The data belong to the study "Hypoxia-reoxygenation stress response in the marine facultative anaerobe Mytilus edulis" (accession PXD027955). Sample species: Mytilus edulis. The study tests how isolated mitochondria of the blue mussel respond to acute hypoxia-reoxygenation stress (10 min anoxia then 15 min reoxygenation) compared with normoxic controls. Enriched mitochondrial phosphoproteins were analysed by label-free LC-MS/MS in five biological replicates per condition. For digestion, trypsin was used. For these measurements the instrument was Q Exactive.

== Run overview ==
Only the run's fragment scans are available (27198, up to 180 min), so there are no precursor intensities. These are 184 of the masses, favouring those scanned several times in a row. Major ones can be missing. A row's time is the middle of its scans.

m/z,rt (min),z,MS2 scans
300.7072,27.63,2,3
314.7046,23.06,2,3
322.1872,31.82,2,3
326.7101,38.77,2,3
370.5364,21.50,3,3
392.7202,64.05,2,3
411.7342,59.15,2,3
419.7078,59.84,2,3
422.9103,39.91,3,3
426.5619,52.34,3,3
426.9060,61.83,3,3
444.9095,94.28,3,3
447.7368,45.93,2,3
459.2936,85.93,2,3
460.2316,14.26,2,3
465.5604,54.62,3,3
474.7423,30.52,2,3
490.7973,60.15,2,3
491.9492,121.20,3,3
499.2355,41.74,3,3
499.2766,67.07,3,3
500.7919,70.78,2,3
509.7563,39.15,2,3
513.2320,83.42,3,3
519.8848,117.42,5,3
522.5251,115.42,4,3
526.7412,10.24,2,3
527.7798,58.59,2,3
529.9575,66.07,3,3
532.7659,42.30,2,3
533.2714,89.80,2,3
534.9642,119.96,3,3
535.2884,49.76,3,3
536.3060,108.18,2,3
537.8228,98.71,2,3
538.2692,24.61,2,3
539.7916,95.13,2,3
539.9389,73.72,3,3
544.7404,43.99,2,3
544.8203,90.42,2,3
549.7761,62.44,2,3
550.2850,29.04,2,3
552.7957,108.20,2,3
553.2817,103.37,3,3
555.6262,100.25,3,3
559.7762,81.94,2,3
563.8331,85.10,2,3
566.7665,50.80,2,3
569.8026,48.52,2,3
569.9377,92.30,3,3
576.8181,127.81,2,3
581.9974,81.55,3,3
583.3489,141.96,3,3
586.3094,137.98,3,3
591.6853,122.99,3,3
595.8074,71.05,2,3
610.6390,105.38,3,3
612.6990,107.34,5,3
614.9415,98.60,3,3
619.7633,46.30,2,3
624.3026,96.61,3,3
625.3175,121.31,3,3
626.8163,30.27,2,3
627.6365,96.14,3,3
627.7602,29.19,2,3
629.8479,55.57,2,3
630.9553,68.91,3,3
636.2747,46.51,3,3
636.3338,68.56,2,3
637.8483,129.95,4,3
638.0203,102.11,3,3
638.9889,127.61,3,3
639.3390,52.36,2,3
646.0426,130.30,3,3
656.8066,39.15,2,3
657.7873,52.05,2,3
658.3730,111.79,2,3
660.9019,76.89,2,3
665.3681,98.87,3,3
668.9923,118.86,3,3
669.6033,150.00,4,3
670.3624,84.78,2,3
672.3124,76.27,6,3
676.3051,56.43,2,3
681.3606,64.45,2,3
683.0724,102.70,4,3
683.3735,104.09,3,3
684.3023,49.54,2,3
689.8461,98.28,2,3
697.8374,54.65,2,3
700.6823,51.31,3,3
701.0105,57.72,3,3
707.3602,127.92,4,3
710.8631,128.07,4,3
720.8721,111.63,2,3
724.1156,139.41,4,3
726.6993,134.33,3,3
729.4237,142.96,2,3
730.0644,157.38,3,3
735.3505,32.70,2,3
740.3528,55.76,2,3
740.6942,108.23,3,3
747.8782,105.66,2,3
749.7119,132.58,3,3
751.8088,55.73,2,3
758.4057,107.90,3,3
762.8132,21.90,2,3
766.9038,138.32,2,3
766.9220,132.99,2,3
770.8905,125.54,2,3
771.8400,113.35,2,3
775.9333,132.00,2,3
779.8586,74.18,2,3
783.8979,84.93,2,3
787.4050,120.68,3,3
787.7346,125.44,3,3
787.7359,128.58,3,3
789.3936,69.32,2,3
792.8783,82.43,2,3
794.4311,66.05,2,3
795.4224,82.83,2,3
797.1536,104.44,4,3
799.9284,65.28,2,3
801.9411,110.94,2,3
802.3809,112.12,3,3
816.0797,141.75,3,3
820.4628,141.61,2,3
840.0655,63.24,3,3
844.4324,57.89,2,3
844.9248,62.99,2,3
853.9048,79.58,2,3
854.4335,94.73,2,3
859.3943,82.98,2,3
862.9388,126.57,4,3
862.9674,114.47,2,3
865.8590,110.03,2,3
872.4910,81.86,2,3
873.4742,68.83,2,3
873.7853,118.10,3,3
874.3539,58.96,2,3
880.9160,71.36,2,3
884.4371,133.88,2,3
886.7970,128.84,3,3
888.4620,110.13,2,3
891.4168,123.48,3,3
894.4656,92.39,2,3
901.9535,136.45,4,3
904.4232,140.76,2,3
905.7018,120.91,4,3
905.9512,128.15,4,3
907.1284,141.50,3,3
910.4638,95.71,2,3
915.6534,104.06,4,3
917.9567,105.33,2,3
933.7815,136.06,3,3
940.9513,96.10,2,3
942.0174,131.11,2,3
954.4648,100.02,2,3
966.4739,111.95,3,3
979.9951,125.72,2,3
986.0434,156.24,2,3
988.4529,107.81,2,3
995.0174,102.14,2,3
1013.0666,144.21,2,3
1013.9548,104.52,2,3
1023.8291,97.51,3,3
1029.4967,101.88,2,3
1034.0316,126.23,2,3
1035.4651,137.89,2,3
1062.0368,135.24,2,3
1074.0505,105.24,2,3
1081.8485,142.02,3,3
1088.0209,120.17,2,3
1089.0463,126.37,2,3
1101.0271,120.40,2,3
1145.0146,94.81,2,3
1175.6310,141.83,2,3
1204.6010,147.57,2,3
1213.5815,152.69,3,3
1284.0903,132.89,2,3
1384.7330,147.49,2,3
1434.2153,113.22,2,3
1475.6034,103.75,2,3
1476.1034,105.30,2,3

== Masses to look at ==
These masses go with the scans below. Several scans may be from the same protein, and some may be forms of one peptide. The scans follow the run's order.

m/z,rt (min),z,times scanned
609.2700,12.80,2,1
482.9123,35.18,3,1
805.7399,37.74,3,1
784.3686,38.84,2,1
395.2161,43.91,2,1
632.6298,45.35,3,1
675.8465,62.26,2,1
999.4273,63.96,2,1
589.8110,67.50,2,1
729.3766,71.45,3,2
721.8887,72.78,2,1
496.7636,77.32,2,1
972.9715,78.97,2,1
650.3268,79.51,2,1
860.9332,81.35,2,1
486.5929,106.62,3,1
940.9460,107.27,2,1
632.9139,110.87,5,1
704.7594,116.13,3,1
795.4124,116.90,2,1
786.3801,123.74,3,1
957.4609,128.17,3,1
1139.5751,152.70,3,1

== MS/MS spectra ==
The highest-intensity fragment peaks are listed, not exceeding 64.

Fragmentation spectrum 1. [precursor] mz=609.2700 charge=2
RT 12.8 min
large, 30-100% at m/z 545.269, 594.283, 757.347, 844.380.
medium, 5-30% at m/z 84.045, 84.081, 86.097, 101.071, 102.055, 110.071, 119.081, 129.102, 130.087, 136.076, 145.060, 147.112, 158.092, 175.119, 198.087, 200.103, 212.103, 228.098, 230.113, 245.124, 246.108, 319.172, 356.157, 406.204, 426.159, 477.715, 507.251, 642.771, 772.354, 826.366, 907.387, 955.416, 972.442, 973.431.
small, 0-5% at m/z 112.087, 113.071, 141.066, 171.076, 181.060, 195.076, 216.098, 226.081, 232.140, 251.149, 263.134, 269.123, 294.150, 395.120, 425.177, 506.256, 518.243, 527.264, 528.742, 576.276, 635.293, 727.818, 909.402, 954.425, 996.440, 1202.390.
Sequence: SGTQSYSTSSGR
Probability: 99%
Protein: Myelin expression factor 2,Heterogeneous nuclear ribonucleoprotein M (MEDL_51651, A0A8S3U6X5)
Fragment annotation:
175.119: y1
232.140: y2
319.172: y3
406.204: y4
507.251: y5
594.283: y6
757.347: y7
844.380: y8
972.442: y9
145.060: b2
246.108: b3
158.092: y1-NH3
576.276: y6-H2O
826.366: y8-H2O
954.425: y9-H2O
955.416: y9-NH3
477.715: y9-H2O^2+
228.098: b3-H2O
356.157: b4-H2O
198.087: int(QS-H2O)
212.103: int(TQ-H2O)
216.098: int(QS)
230.113: int(TQ)
84.045: immonium Q-NH3
101.071: immonium Q
112.087: immonium R-NH3
136.076: immonium Y

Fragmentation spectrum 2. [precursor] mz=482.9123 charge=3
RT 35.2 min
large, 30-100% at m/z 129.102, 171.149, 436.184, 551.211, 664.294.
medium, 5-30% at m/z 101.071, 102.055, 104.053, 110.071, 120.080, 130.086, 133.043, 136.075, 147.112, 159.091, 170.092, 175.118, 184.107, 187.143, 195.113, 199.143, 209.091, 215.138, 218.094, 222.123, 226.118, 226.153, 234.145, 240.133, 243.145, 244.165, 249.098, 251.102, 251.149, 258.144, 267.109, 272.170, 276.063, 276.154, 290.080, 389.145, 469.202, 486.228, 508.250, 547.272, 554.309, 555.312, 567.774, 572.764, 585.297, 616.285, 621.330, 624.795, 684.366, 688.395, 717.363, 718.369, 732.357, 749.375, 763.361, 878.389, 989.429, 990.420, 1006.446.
Sequence: VVNKQDVLDC(cam)EK
Probability: 99%
Protein: Nodal modulator 3,Nodal modulator 1,Nodal modulator 2 (MEDL_24300, A0A8S3RPJ4)
Fragment annotation:
147.112: y1
276.154: y2
436.184: y3
551.211: y4
664.294: y5
763.361: y6
878.389: y7
1006.446: y8
567.774: y9^2+
624.795: y10^2+
199.143: b2
684.366: b6
129.102: y1-H2O
130.086: y1-NH3
258.144: y2-H2O
989.429: y8-NH3
616.285: y10-NH3^2+
171.149: a2
243.145: int(NK)
276.063: int(DC(cam))
290.080: int(C(cam)E)
389.145: int(LDC(cam))
486.228: int(NKQD)
101.071: immonium Q
102.055: immonium E
133.043: immonium C(cam)

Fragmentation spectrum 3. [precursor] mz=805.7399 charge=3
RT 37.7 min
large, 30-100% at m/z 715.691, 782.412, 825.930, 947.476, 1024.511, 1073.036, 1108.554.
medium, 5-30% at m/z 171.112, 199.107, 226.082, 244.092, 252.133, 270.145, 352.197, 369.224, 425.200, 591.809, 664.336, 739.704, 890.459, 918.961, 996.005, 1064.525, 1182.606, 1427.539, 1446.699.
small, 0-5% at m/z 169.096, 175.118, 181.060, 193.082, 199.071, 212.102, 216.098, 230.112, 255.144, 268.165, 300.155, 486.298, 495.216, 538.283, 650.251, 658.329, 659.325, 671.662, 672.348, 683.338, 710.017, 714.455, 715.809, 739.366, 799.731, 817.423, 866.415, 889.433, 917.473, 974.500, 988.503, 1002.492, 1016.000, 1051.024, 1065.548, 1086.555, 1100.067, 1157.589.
Sequence: none found

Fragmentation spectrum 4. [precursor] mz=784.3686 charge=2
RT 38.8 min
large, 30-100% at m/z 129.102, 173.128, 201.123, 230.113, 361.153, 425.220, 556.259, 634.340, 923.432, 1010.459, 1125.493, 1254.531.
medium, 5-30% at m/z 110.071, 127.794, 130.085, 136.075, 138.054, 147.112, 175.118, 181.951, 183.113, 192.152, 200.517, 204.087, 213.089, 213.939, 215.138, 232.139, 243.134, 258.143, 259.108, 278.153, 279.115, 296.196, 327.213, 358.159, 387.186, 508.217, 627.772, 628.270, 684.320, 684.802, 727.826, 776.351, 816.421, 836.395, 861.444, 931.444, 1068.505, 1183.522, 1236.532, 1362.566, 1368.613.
Sequence: LSLEDSSSDTKEEK
Probability: 99%
Protein: Serine/threonine-protein phosphatase 6 regulatory subunit 1,Serine/threonine-protein phosphatase 6 regulatory subunit 3 (MEDL_39298, A0A8S3T6W0)
Fragment annotation:
147.112: y1
634.340: y5
836.395: y7
923.432: y8
1010.459: y9
1125.493: y10
1254.531: y11
627.772: y11^2+
684.320: y12^2+
727.826: y13^2+
201.123: b2
129.102: y1-H2O
130.085: y1-NH3
258.143: y2-H2O
387.186: y3-H2O
1236.532: y11-H2O
183.113: b2-H2O
296.196: b3-H2O
173.128: a2
215.138: int(LE-CO)
243.134: int(LE)
358.159: int(LED)
628.270: y11^2+ iso1

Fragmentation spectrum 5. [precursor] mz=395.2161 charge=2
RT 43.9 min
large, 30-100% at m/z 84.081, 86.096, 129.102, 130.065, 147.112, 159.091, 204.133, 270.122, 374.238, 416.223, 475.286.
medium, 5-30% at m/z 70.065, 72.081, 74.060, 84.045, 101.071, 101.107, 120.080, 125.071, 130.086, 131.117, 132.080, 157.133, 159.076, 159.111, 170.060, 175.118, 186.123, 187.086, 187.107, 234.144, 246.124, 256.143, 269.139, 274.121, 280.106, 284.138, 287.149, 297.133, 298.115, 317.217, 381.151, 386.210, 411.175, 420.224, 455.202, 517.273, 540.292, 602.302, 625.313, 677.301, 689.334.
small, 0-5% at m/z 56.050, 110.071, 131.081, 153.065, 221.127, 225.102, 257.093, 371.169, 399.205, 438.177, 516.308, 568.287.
Sequence: QWTGLGK
Probability: 99%
Protein: Phospholipid scramblase (MEDL_49579, A0A8S3U0V9)
Fragment annotation:
147.112: y1
204.133: y2
317.217: y3
374.238: y4
475.286: y5
129.102: y1-H2O
130.086: y1-NH3
186.123: y2-H2O
187.107: y2-NH3
297.133: b2-H2O
298.115: b2-NH3
455.202: b4-H2O
568.287: b5-H2O
625.313: b6-H2O
101.071: a1
287.149: a2
386.210: precursor-H2O^2+
131.081: int(TG-CO)
159.076: int(TG)
74.060: immonium T
84.045: immonium Q-NH3
84.081: immonium K-NH3
86.096: immonium L/I
101.107: immonium K
159.091: immonium W

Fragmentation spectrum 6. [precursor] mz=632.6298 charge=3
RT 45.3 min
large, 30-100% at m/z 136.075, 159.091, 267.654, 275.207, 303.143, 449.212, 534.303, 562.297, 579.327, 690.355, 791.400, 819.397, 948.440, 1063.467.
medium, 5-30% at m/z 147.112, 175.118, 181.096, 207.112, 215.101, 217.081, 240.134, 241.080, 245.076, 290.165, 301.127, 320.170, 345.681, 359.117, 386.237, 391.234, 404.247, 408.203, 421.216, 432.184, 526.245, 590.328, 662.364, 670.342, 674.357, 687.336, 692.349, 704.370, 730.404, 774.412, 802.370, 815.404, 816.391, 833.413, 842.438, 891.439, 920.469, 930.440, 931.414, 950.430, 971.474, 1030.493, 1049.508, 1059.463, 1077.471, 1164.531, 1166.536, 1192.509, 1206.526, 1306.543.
Sequence: YREIQEEDENWEKK
Probability: 99%
Protein: Vacuolar protein sorting-associated protein 35 (MEDL_10912, A0A8S3QNE7)
Fragment annotation:
147.112: y1
275.207: y2
404.247: y3
590.328: y4
704.370: y5
833.413: y6
1077.471: y8
1206.526: y9
320.170: b2
449.212: b3
562.297: b4
690.355: b5
345.681: b5^2+
819.397: b6
948.440: b7
1063.467: b8
1192.509: b9
1306.543: b10
386.237: y3-H2O
815.404: y6-H2O
816.391: y6-NH3
408.203: y6-H2O^2+
1059.463: y8-H2O
303.143: b2-NH3
432.184: b3-NH3
802.370: b6-NH3
931.414: b7-NH3
421.216: a3
534.303: a4
662.364: a5
791.400: a6
217.081: int(ED-CO)
245.076: int(ED)
301.127: int(NW)
359.117: int(DEN)
136.075: immonium Y
159.091: immonium W

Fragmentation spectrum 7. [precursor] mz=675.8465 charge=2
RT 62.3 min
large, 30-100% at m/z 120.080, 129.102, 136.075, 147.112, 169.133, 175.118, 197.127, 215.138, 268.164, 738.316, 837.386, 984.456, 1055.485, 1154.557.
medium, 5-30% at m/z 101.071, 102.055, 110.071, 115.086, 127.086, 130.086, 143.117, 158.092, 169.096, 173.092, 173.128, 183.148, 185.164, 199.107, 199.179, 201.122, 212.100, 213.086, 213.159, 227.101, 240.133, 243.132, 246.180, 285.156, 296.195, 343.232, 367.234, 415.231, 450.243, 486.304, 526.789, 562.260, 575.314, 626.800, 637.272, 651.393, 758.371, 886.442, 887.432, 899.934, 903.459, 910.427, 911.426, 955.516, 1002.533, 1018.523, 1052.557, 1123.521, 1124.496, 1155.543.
Sequence: VPVAFVTNSC(pam)SR
Probability: 70%
Not ruled out: none of these [30%]
Protein: Haloacid dehalogenase-like hydrolase domain-containing 5 (MEDL_65606, A0A8S3VKH6), if the peptide is right
Fragment annotation:
175.118: y1
637.272: y5
738.316: y6
837.386: y7
984.456: y8
1055.485: y9
1154.557: y10
197.127: b2
296.195: b3
367.234: b4
158.092: y1-NH3
169.133: a2
173.128: int(VT-CO)
201.122: int(VT)
268.164: int(PVA)
415.231: int(PVAF)
120.080: immonium F

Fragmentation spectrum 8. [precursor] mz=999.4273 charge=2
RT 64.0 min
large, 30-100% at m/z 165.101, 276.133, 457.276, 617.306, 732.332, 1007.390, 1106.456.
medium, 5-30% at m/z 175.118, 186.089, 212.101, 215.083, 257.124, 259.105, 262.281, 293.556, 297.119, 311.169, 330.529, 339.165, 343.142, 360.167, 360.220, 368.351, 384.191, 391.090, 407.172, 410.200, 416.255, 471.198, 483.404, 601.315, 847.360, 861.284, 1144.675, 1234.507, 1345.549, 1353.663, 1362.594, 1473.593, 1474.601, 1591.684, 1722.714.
Sequence: FQMTQQQVC(cam)DDC(cam)PNVK
Probability: 99%
Protein: DNAJB11 (MEDL_48135, A0A8S3TPG5)
Fragment annotation:
360.220: y3
457.276: y4
617.306: y5
732.332: y6
847.360: y7
1007.390: y8
1106.456: y9
1234.507: y10
1591.684: y13
1722.714: y14
276.133: b2
407.172: b3
1345.549: y11-NH3
1473.593: y12-NH3
259.105: b2-NH3
212.101: int(PN)
257.124: int(QQ)
311.169: int(PNV)
391.090: int(C(cam)DD)
471.198: int(C(cam)PNV)
1474.601: y12-NH3 iso1

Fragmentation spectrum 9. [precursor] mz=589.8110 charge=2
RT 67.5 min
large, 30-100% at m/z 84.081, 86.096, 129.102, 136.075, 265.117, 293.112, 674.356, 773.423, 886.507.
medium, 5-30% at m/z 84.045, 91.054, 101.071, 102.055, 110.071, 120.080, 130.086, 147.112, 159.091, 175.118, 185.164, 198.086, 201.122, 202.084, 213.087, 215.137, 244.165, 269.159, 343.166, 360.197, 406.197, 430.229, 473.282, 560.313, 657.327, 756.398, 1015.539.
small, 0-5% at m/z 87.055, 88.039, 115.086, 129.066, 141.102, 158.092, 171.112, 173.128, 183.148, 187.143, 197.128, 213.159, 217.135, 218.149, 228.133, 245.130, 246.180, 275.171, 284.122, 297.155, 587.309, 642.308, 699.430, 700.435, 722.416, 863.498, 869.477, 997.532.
Sequence: YEIVNSLGQR
Probability: 99%
Protein: Phospholipid scramblase (MEDL_49579, A0A8S3U0V9)
Fragment annotation:
175.118: y1
360.197: y3
473.282: y4
560.313: y5
674.356: y6
773.423: y7
886.507: y8
293.112: b2
406.197: b3
158.092: y1-NH3
657.327: y6-NH3
756.398: y7-NH3
869.477: y8-NH3
997.532: y9-H2O
265.117: a2
171.112: int(LG)
173.128: int(SL-CO)
185.164: int(IV-CO)
201.122: int(SL)
213.159: int(IV)
84.045: immonium E-H2O
86.096: immonium L/I
87.055: immonium N
101.071: immonium Q
102.055: immonium E
136.075: immonium Y

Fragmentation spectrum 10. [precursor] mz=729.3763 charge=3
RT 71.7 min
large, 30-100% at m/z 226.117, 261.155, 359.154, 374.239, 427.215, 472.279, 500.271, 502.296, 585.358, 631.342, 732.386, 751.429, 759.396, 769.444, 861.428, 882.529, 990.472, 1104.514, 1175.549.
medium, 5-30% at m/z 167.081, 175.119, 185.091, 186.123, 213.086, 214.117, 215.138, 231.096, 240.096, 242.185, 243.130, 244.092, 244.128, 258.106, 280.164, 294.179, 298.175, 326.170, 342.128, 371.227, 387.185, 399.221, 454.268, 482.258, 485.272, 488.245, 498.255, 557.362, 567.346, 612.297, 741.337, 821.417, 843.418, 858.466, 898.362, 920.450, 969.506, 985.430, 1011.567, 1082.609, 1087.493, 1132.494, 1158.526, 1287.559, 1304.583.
Sequence: IKETLPSLEANEETEQINK
Probability: 99%
Protein: Vacuolar protein sorting-associated protein 35 (MEDL_10912, A0A8S3QNE7)
Fragment annotation:
261.155: y2
374.239: y3
502.296: y4
631.342: y5
732.386: y6
861.428: y7
990.472: y8
1104.514: y9
1175.549: y10
1304.583: y11
242.185: b2
371.227: b3
472.279: b4
585.358: b5
769.444: b7
882.529: b8
1011.567: b9
1082.609: b10
244.128: y2-NH3
485.272: y4-NH3
843.418: y7-H2O
1087.493: y9-NH3
1158.526: y10-NH3
1287.559: y11-NH3
454.268: b4-H2O
567.346: b5-H2O
751.429: b7-H2O
557.362: a5
167.081: int(PS-H2O)
185.091: int(PS)
213.086: int(ET-H2O)
215.138: int(TL)
231.096: int(ET)
240.096: int(EQ-H2O)
244.092: int(NE)
258.106: int(EQ)
280.164: int(LPS-H2O)
298.175: int(LPS)
359.154: int(TEQ)
399.221: int(TLPS)
427.215: int(PSLE)
498.255: int(PSLEA)
612.297: int(PSLEAN)

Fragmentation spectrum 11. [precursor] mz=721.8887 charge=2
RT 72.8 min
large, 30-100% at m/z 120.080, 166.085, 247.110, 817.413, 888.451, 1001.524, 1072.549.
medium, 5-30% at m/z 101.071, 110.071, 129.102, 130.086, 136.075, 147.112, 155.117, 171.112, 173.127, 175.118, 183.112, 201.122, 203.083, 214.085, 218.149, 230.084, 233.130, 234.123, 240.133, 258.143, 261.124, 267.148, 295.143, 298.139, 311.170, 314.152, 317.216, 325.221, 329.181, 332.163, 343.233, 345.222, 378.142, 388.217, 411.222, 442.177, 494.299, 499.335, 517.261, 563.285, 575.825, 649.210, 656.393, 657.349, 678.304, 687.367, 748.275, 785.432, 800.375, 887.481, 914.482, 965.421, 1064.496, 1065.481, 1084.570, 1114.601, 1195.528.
Sequence: LGSIASEEPAEIVK
Probability: 99%
Protein: Cytochrome P450 (MEDL_55376, A0A8S3ULQ4)
Fragment annotation:
147.112: y1
656.393: y6
785.432: y7
914.482: y8
1072.549: y10
171.112: b2
258.143: b3
129.102: y1-H2O
130.086: y1-NH3
240.133: b3-H2O
298.139: int(EPA)
329.181: int(GSIA)
411.222: int(PAEI)

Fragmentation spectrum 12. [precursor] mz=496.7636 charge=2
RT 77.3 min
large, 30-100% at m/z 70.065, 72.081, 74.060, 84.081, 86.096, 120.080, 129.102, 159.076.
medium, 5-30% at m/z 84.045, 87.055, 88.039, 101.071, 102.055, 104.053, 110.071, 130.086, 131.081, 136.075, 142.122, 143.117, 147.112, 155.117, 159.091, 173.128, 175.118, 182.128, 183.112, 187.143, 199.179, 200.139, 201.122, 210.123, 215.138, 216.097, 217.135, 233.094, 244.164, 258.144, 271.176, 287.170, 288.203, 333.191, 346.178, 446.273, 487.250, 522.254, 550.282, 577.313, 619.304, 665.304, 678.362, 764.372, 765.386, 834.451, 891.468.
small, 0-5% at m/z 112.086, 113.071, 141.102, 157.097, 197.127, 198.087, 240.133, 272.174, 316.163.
Sequence: TGGVTMLWK
Probability: 99%
Protein: SLC25A39_40 (MEDL_23363, A0A8S3RIJ5)
Fragment annotation:
147.112: y1
333.191: y2
446.273: y3
577.313: y4
678.362: y5
834.451: y7
891.468: y8
159.076: b2
216.097: b3
129.102: y1-H2O
130.086: y1-NH3
316.163: y2-NH3
198.087: b3-H2O
74.060: a1
131.081: a2
157.097: int(GV)
173.128: int(VT-CO)
183.112: int(VT-H2O)
201.122: int(VT)
233.094: int(TM)
240.133: int(GVT-H2O)
258.144: int(GVT)
346.178: int(TML)
72.081: immonium V
84.081: immonium K-NH3
86.096: immonium L/I
104.053: immonium M
159.091: immonium W

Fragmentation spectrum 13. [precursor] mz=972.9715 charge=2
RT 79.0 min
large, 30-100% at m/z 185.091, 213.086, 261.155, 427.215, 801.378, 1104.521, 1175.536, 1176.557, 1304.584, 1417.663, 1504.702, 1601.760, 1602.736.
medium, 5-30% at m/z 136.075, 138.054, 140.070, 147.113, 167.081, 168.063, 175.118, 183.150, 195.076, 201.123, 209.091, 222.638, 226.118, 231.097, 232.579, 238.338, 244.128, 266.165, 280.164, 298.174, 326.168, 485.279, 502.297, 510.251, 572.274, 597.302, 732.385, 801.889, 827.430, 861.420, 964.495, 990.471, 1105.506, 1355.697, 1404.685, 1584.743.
Against scan 10, this peptide measures about 241.18 Da lighter. Recurring here: scan 10's y2, y4, y6, y7, y8, y9, y10 and y11. Shifted by that mass: that scan's b4 to 231.097 (b2 here).
Sequence: ETLPSLEANEETEQINK
Probability: 99%
Protein: Vacuolar protein sorting-associated protein 35 (MEDL_10912, A0A8S3QNE7)
Fragment annotation:
147.113: y1
261.155: y2
502.297: y4
732.385: y6
861.420: y7
990.471: y8
1104.521: y9
1175.536: y10
1304.584: y11
1417.663: y12
1504.702: y13
1601.760: y14
801.378: y14^2+
231.097: b2
244.128: y2-NH3
485.279: y4-NH3
1584.743: y14-NH3
213.086: b2-H2O
326.168: b3-H2O
510.251: b5-H2O
167.081: int(PS-H2O)
185.091: int(PS)
201.123: int(SL)
280.164: int(LPS-H2O)
298.174: int(LPS)
427.215: int(PSLE)

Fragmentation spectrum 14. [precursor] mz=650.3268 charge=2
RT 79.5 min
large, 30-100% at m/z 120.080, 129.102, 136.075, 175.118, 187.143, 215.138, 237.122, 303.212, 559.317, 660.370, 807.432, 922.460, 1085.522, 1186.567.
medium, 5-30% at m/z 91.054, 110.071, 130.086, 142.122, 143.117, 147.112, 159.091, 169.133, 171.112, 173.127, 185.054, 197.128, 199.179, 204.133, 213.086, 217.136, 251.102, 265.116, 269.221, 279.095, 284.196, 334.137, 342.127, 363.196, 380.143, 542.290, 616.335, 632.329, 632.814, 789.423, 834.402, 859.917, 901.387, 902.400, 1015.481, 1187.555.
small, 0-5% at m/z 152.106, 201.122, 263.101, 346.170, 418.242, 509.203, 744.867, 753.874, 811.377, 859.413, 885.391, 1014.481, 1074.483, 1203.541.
Sequence: ITYDFTPVSTR
Probability: 90%
Protein: Tetraspanin (MEDL_15272, A0A8S3R0P9)
Fragment annotation:
175.118: y1
363.196: y3
559.317: y5
660.370: y6
807.432: y7
922.460: y8
1085.522: y9
1186.567: y10
215.138: b2
346.170: y3-NH3
542.290: y5-NH3
789.423: y7-H2O
197.128: b2-H2O
187.143: a2
237.122: int(TY-CO)
251.102: int(YD-CO)
263.101: int(DF)
265.116: int(TY)
279.095: int(YD)
380.143: int(TYD)
120.080: immonium F
136.075: immonium Y

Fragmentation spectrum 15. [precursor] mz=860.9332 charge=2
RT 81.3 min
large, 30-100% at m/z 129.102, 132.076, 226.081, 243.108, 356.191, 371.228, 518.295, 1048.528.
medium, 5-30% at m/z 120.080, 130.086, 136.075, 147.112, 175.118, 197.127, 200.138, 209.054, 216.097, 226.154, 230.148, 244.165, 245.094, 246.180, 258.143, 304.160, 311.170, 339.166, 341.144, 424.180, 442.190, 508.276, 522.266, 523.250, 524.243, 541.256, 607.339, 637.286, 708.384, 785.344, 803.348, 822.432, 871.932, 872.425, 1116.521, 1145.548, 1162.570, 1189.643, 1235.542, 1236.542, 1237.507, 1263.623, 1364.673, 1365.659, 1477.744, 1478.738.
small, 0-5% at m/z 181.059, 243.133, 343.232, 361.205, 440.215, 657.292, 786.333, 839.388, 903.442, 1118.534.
Sequence: no reliable match
Part of the spectrum fits: NQLTTNPENTVFDVK (2+, m/z 860.43): y1 147.112, b2 243.108, y2 246.180, b3 356.191, y3 361.205, y4 508.276, y7 822.432, y9 1048.528, y10 1162.570, y11 1263.623, y12 1364.673, y13 1477.744

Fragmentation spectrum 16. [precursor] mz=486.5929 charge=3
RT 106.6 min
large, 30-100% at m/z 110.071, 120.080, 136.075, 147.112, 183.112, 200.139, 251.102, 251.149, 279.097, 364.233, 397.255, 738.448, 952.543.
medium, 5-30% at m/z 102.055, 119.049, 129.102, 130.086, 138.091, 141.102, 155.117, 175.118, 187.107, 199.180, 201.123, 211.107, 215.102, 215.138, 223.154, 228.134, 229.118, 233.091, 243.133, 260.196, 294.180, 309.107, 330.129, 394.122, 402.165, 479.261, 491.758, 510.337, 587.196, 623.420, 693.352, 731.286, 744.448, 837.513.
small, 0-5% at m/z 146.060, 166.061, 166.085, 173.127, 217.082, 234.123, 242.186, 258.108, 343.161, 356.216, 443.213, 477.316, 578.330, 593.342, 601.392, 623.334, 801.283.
Sequence: NLDYDVDLLHLK
Probability: 99%
Protein: VPS13A_C (MEDL_26449, A0A8S3RV46)
Fragment annotation:
147.112: y1
260.196: y2
397.255: y3
510.337: y4
623.420: y5
738.448: y6
837.513: y7
952.543: y8
228.134: b2
343.161: b3
129.102: y1-H2O
130.086: y1-NH3
242.186: y2-H2O
211.107: b2-NH3
200.139: a2
187.107: int(DV-CO)
201.123: int(LD-CO)
215.102: int(DV)
223.154: int(LH-CO)
229.118: int(LD)
251.102: int(DY-CO)
251.149: int(LH)
279.097: int(DY)
330.129: int(DVD)
364.233: int(LLH)
394.122: int(DYD)
443.213: int(DVDL)
477.316: int(LLHL)
479.261: int(DLLH)
110.071: immonium H
136.075: immonium Y

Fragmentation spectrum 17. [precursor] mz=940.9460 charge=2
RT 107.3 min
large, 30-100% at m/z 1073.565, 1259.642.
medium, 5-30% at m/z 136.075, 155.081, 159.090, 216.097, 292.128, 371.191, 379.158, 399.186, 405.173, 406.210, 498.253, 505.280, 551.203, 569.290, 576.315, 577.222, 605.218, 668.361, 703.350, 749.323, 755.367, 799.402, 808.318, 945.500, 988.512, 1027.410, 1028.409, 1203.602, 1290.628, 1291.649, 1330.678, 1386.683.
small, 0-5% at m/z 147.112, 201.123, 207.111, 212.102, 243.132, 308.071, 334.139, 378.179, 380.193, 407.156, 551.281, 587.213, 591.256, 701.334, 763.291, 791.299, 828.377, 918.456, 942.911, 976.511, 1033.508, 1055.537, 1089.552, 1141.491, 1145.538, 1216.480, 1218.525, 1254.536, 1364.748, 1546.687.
Sequence: GDTNYAWPTAEVAVMGAK
Probability: 90%
Protein: Propionyl-CoA carboxylase beta chain, mitochondrial (MEDL_20582, A0A8S3RGT7)
Fragment annotation:
147.112: y1
406.210: y4
505.280: y5
576.315: y6
976.511: y10
1073.565: y11
1259.642: y12
1330.678: y13
551.203: b5
808.318: b7
201.123: y2-NH3
605.218: b6-NH3
791.299: b7-NH3
216.097: int(TN)
371.191: int(AEVA)
379.158: int(TNY)
399.186: int(PTAE)
498.253: int(PTAEV)
569.290: int(PTAEVA)
136.075: immonium Y
159.090: immonium W

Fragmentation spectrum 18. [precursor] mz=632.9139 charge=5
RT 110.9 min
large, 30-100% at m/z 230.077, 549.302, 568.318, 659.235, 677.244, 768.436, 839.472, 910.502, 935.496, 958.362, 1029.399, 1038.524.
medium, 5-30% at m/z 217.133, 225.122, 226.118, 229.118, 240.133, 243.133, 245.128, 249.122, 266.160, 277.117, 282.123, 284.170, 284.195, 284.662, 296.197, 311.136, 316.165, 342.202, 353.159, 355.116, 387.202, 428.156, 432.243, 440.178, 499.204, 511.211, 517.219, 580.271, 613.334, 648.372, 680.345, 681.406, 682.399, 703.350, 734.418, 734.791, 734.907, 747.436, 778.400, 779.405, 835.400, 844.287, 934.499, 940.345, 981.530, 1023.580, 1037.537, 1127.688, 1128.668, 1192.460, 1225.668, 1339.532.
Sequence: ELGNDWQDKLESFDEKPFAAASIGQVHK with an M+1 precursor
Probability: 85%
Not ruled out: none of these [15%]
Protein: ADCK (MEDL_39351, A0A8S3SXF7)
Fragment annotation:
284.170: y2
568.318: y5
284.662: y5^2+
681.406: y6
768.436: y7
839.472: y8
910.502: y9
981.530: y10
1225.668: y12
613.334: y12^2+
1037.537: y19^2+
243.133: b2
266.160: y2-H2O
225.122: b2-H2O
511.211: b5-H2O
316.165: int(PFA)
387.202: int(PFAA)

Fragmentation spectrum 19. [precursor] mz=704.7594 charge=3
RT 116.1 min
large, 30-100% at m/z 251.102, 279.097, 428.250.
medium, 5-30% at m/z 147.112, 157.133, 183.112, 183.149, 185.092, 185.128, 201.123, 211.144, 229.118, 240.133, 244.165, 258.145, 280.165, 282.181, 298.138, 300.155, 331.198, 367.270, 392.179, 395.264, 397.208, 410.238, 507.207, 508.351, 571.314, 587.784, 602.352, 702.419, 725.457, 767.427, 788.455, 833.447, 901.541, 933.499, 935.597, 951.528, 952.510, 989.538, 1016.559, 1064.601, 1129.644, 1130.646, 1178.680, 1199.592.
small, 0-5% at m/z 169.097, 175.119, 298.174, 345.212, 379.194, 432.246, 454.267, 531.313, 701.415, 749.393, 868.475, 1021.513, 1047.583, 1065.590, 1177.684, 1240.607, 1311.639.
Sequence: AIEKEPVPSILPIALIPPSK
Probability: 99%
Protein: EPS15 (MEDL_4772, A0A8S3PZB6)
Fragment annotation:
147.112: y1
331.198: y3
428.250: y4
725.457: y7
935.597: y9
185.128: b2
571.314: b5
767.427: b7
951.528: b9
1064.601: b10
1177.684: b11
410.238: y4-H2O
933.499: b9-H2O
1047.583: b10-NH3
157.133: a2
282.181: int(PIA)
395.264: int(LPIA)
454.267: int(KEPV)
508.351: int(PIALI)
Another precursor seems to contribute: DYIDISVAVSTPK (2+, m/z 704.37): y2 244.165, b2 279.097, y3 345.212, b3 392.179, y4 432.246, b4 507.207, y5 531.313, y6 602.352, y7 701.415, y8 788.455, y9 901.541, y10 1016.559, y11 1129.644

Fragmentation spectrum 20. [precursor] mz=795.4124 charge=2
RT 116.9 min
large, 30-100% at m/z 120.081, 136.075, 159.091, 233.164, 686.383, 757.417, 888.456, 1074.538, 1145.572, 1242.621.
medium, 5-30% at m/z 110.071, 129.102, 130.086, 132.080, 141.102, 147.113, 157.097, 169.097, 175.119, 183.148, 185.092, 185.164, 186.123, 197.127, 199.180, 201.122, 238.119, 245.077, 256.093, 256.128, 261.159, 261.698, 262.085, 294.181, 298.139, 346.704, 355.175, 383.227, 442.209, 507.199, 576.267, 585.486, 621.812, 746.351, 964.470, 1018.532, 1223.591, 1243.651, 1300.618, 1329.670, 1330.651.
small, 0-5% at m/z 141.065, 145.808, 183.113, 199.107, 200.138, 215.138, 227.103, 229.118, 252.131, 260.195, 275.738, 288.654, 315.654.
Sequence: LFSPAWMAPEALTR
Probability: 99%
Protein: ILK (MEDL_63016, A0A8S3V1Y2)
Fragment annotation:
175.119: y1
686.383: y6
757.417: y7
888.456: y8
1074.538: y9
1145.572: y10
1242.621: y11
621.812: y11^2+
1329.670: y12
261.159: b2
233.164: a2
141.102: int(PA-CO)
157.097: int(SP-CO)
169.097: int(PA)
185.092: int(SP)
197.127: int(LT-H2O)
199.107: int(PE-CO)
215.138: int(LT)
227.103: int(PE)
238.119: int(SPA-H2O)
256.128: int(SPA)
298.139: int(APE)
355.175: int(PAW)
442.209: int(SPAW)
120.081: immonium F
159.091: immonium W

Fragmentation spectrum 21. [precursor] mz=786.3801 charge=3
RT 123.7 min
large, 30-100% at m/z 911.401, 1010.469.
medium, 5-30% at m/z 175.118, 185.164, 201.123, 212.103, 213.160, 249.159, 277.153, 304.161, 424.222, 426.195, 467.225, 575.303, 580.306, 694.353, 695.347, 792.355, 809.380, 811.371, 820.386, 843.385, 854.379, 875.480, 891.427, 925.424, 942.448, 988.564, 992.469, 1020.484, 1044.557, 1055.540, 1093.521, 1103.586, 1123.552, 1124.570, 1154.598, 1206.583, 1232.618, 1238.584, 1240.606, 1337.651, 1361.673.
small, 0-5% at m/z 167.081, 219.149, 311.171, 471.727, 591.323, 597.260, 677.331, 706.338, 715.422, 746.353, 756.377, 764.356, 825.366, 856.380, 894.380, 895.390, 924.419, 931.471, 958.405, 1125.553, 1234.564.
Sequence: LYFVGDNPNVDIVGC(cam)NLYER
Probability: 99%
Protein: Haloacid dehalogenase-like hydrolase domain-containing 5 (MEDL_65606, A0A8S3VKH6)
Fragment annotation:
175.118: y1
304.161: y2
467.225: y3
694.353: y5
854.379: y6
911.401: y7
1010.469: y8
1123.552: y9
1238.584: y10
1337.651: y11
277.153: b2
424.222: b3
580.306: b5
695.347: b6
809.380: b7
1020.484: b9
1234.564: b11
894.380: y7-NH3
992.469: y8-H2O
677.331: b6-H2O
792.355: b7-NH3
249.159: a2
1206.583: a11
185.164: int(IV-CO)
212.103: int(NP)
213.160: int(IV)
311.171: int(PNV)
426.195: int(PNVD)
895.390: y7-NH3 iso1

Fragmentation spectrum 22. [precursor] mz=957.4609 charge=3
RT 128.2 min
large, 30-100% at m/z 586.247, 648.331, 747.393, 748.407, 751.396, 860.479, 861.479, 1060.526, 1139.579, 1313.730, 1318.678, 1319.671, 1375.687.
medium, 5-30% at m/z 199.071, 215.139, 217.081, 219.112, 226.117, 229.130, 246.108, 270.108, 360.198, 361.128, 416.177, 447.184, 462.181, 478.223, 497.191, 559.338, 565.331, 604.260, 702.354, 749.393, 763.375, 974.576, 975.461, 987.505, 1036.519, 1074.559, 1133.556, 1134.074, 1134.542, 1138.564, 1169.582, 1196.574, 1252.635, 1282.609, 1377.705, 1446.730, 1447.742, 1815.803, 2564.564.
Sequence: SGTDTAAFGITDATNAGPFSHVADFSAIK with an M+1 precursor
Probability: 55%
Not ruled out: SGTDTAAFGITDATN(deam)AGPFSHVADFSAIK [35%]
The 1 Da shift has two readings: isotope or deamidation.
Protein: EPS15 (MEDL_4772, A0A8S3PZB6)
Fragment annotation (first sequence):
565.331: y5
751.396: y7
1074.559: y10
1318.678: y12
1375.687: y13
1446.730: y14
1133.556: y22^2+
246.108: b3
361.128: b4
462.181: b5
604.260: b7
586.247: b7-H2O
226.117: int(AGP)
1319.671: y12 iso1
1447.742: y14 iso1

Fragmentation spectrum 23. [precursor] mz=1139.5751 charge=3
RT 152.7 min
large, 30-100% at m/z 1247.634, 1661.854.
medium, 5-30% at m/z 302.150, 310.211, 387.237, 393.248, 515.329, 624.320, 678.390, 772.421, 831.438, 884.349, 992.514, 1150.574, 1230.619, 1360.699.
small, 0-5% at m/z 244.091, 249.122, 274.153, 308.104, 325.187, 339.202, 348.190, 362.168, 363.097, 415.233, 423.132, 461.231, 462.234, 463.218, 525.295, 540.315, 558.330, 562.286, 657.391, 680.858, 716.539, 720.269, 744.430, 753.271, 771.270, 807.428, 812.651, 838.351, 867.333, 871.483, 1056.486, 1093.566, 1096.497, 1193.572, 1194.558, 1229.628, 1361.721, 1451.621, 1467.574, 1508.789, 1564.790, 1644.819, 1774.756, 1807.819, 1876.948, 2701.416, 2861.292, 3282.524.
Sequence: FC(cam)DSFNIPIVTFVDVPGFLPGTGQEYGGIIR with an M+1 precursor
Probability: 99%
Protein: Propionyl-CoA carboxylase beta chain, mitochondrial (MEDL_20582, A0A8S3RGT7)
Fragment annotation:
515.329: y5
678.390: y6
807.428: y7
992.514: y9
1093.566: y10
1150.574: y11
1247.634: y12
624.320: y12^2+
1360.699: y13
680.858: y13^2+
1564.790: y15
1661.854: y16
831.438: y16^2+
308.104: b2
423.132: b3
771.270: b6
884.349: b7
1193.572: b10
1229.628: y12-H2O
1230.619: y12-NH3
1644.819: y16-NH3
753.271: b6-H2O
867.333: b7-NH3
249.122: int(TF)
302.150: int(PGF)
310.211: int(PIV)
325.187: int(NIP)
348.190: int(VTF)
362.168: int(FVD)
363.097: int(C(cam)DS)
415.233: int(PGFL)
462.234: int(SFNI)
463.218: int(TFVD)
558.330: int(PIVTF)
657.391: int(PIVTFV)

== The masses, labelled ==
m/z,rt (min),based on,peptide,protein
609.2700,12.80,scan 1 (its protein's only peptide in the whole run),SGTQSYSTSSGR,"Myelin expression factor 2,Heterogeneous nuclear ribonucleoprotein M (A0A8S3U6X5) (rests on one peptide)"
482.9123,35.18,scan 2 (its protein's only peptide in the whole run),VVNKQDVLDC(cam)EK,"Nodal modulator 3,Nodal modulator 1,Nodal modulator 2 (A0A8S3RPJ4) (rests on one peptide)"
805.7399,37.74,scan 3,unknown,-
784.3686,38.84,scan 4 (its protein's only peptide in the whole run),LSLEDSSSDTKEEK,"Serine/threonine-protein phosphatase 6 regulatory subunit 1,Serine/threonine-protein phosphatase 6 regulatory subunit 3 (A0A8S3T6W0) (rests on one peptide)"
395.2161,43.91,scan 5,QWTGLGK,Phospholipid scramblase (A0A8S3U0V9)
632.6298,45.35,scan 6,YREIQEEDENWEKK,Vacuolar protein sorting-associated protein 35 (A0A8S3QNE7)
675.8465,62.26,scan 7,VPVAFVTNSC(pam)SR (uncertain),"Haloacid dehalogenase-like hydrolase domain-containing 5 (A0A8S3VKH6), if the peptide is right"
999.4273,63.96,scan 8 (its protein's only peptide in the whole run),FQMTQQQVC(cam)DDC(cam)PNVK,DNAJB11 (A0A8S3TPG5) (rests on one peptide)
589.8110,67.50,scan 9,YEIVNSLGQR,Phospholipid scramblase (A0A8S3U0V9)
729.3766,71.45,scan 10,IKETLPSLEANEETEQINK,Vacuolar protein sorting-associated protein 35 (A0A8S3QNE7)
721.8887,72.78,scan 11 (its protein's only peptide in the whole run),LGSIASEEPAEIVK,Cytochrome P450 (A0A8S3ULQ4) (rests on one peptide)
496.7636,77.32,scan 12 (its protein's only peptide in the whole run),TGGVTMLWK,SLC25A39_40 (A0A8S3RIJ5) (rests on one peptide)
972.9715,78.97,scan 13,ETLPSLEANEETEQINK,Vacuolar protein sorting-associated protein 35 (A0A8S3QNE7)
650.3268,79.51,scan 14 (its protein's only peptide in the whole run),ITYDFTPVSTR,Tetraspanin (A0A8S3R0P9) (rests on one peptide)
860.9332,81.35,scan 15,unknown,-
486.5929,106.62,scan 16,NLDYDVDLLHLK,VPS13A_C (A0A8S3RV46)
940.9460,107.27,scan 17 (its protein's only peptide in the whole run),GDTNYAWPTAEVAVMGAK,"Propionyl-CoA carboxylase beta chain, mitochondrial (A0A8S3RGT7) (rests on one peptide)"
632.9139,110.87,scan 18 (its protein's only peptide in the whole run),ELGNDWQDKLESFDEKPFAAASIGQVHK with an M+1 precursor,ADCK (A0A8S3SXF7) (rests on one peptide)
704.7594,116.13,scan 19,AIEKEPVPSILPIALIPPSK,EPS15 (A0A8S3PZB6)
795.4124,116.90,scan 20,LFSPAWMAPEALTR,ILK (A0A8S3V1Y2)
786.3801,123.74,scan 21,LYFVGDNPNVDIVGC(cam)NLYER,Haloacid dehalogenase-like hydrolase domain-containing 5 (A0A8S3VKH6)
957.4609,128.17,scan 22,SGTDTAAFGITDATNAGPFSHVADFSAIK with an M+1 precursor (uncertain),EPS15 (A0A8S3PZB6)
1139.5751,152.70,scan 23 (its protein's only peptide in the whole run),FC(cam)DSFNIPIVTFVDVPGFLPGTGQEYGGIIR with an M+1 precursor,"Propionyl-CoA carboxylase beta chain, mitochondrial (A0A8S3RGT7) (rests on one peptide)"

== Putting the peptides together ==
- Scans 5 and 9: 2 peptides of Phospholipid scramblase (MEDL_49579, A0A8S3U0V9). These scans cover residues 76-85 and 243-249 of its 302 residues.
- Scans 6, 10 and 13: 3 peptides of Vacuolar protein sorting-associated protein 35 (MEDL_10912, A0A8S3QNE7). These scans cover residues 547-560 and 753-771 of its 799 residues.
- Scans 17 and 23: 2 peptides of Propionyl-CoA carboxylase beta chain, mitochondrial (MEDL_20582, A0A8S3RGT7). These scans cover residues 159-189 and 229-246 of its 318 residues.
- Scans 19 and 22: 2 peptides of EPS15 (MEDL_4772, A0A8S3PZB6). These scans cover residues 196-215 and 360-388 of its 813 residues.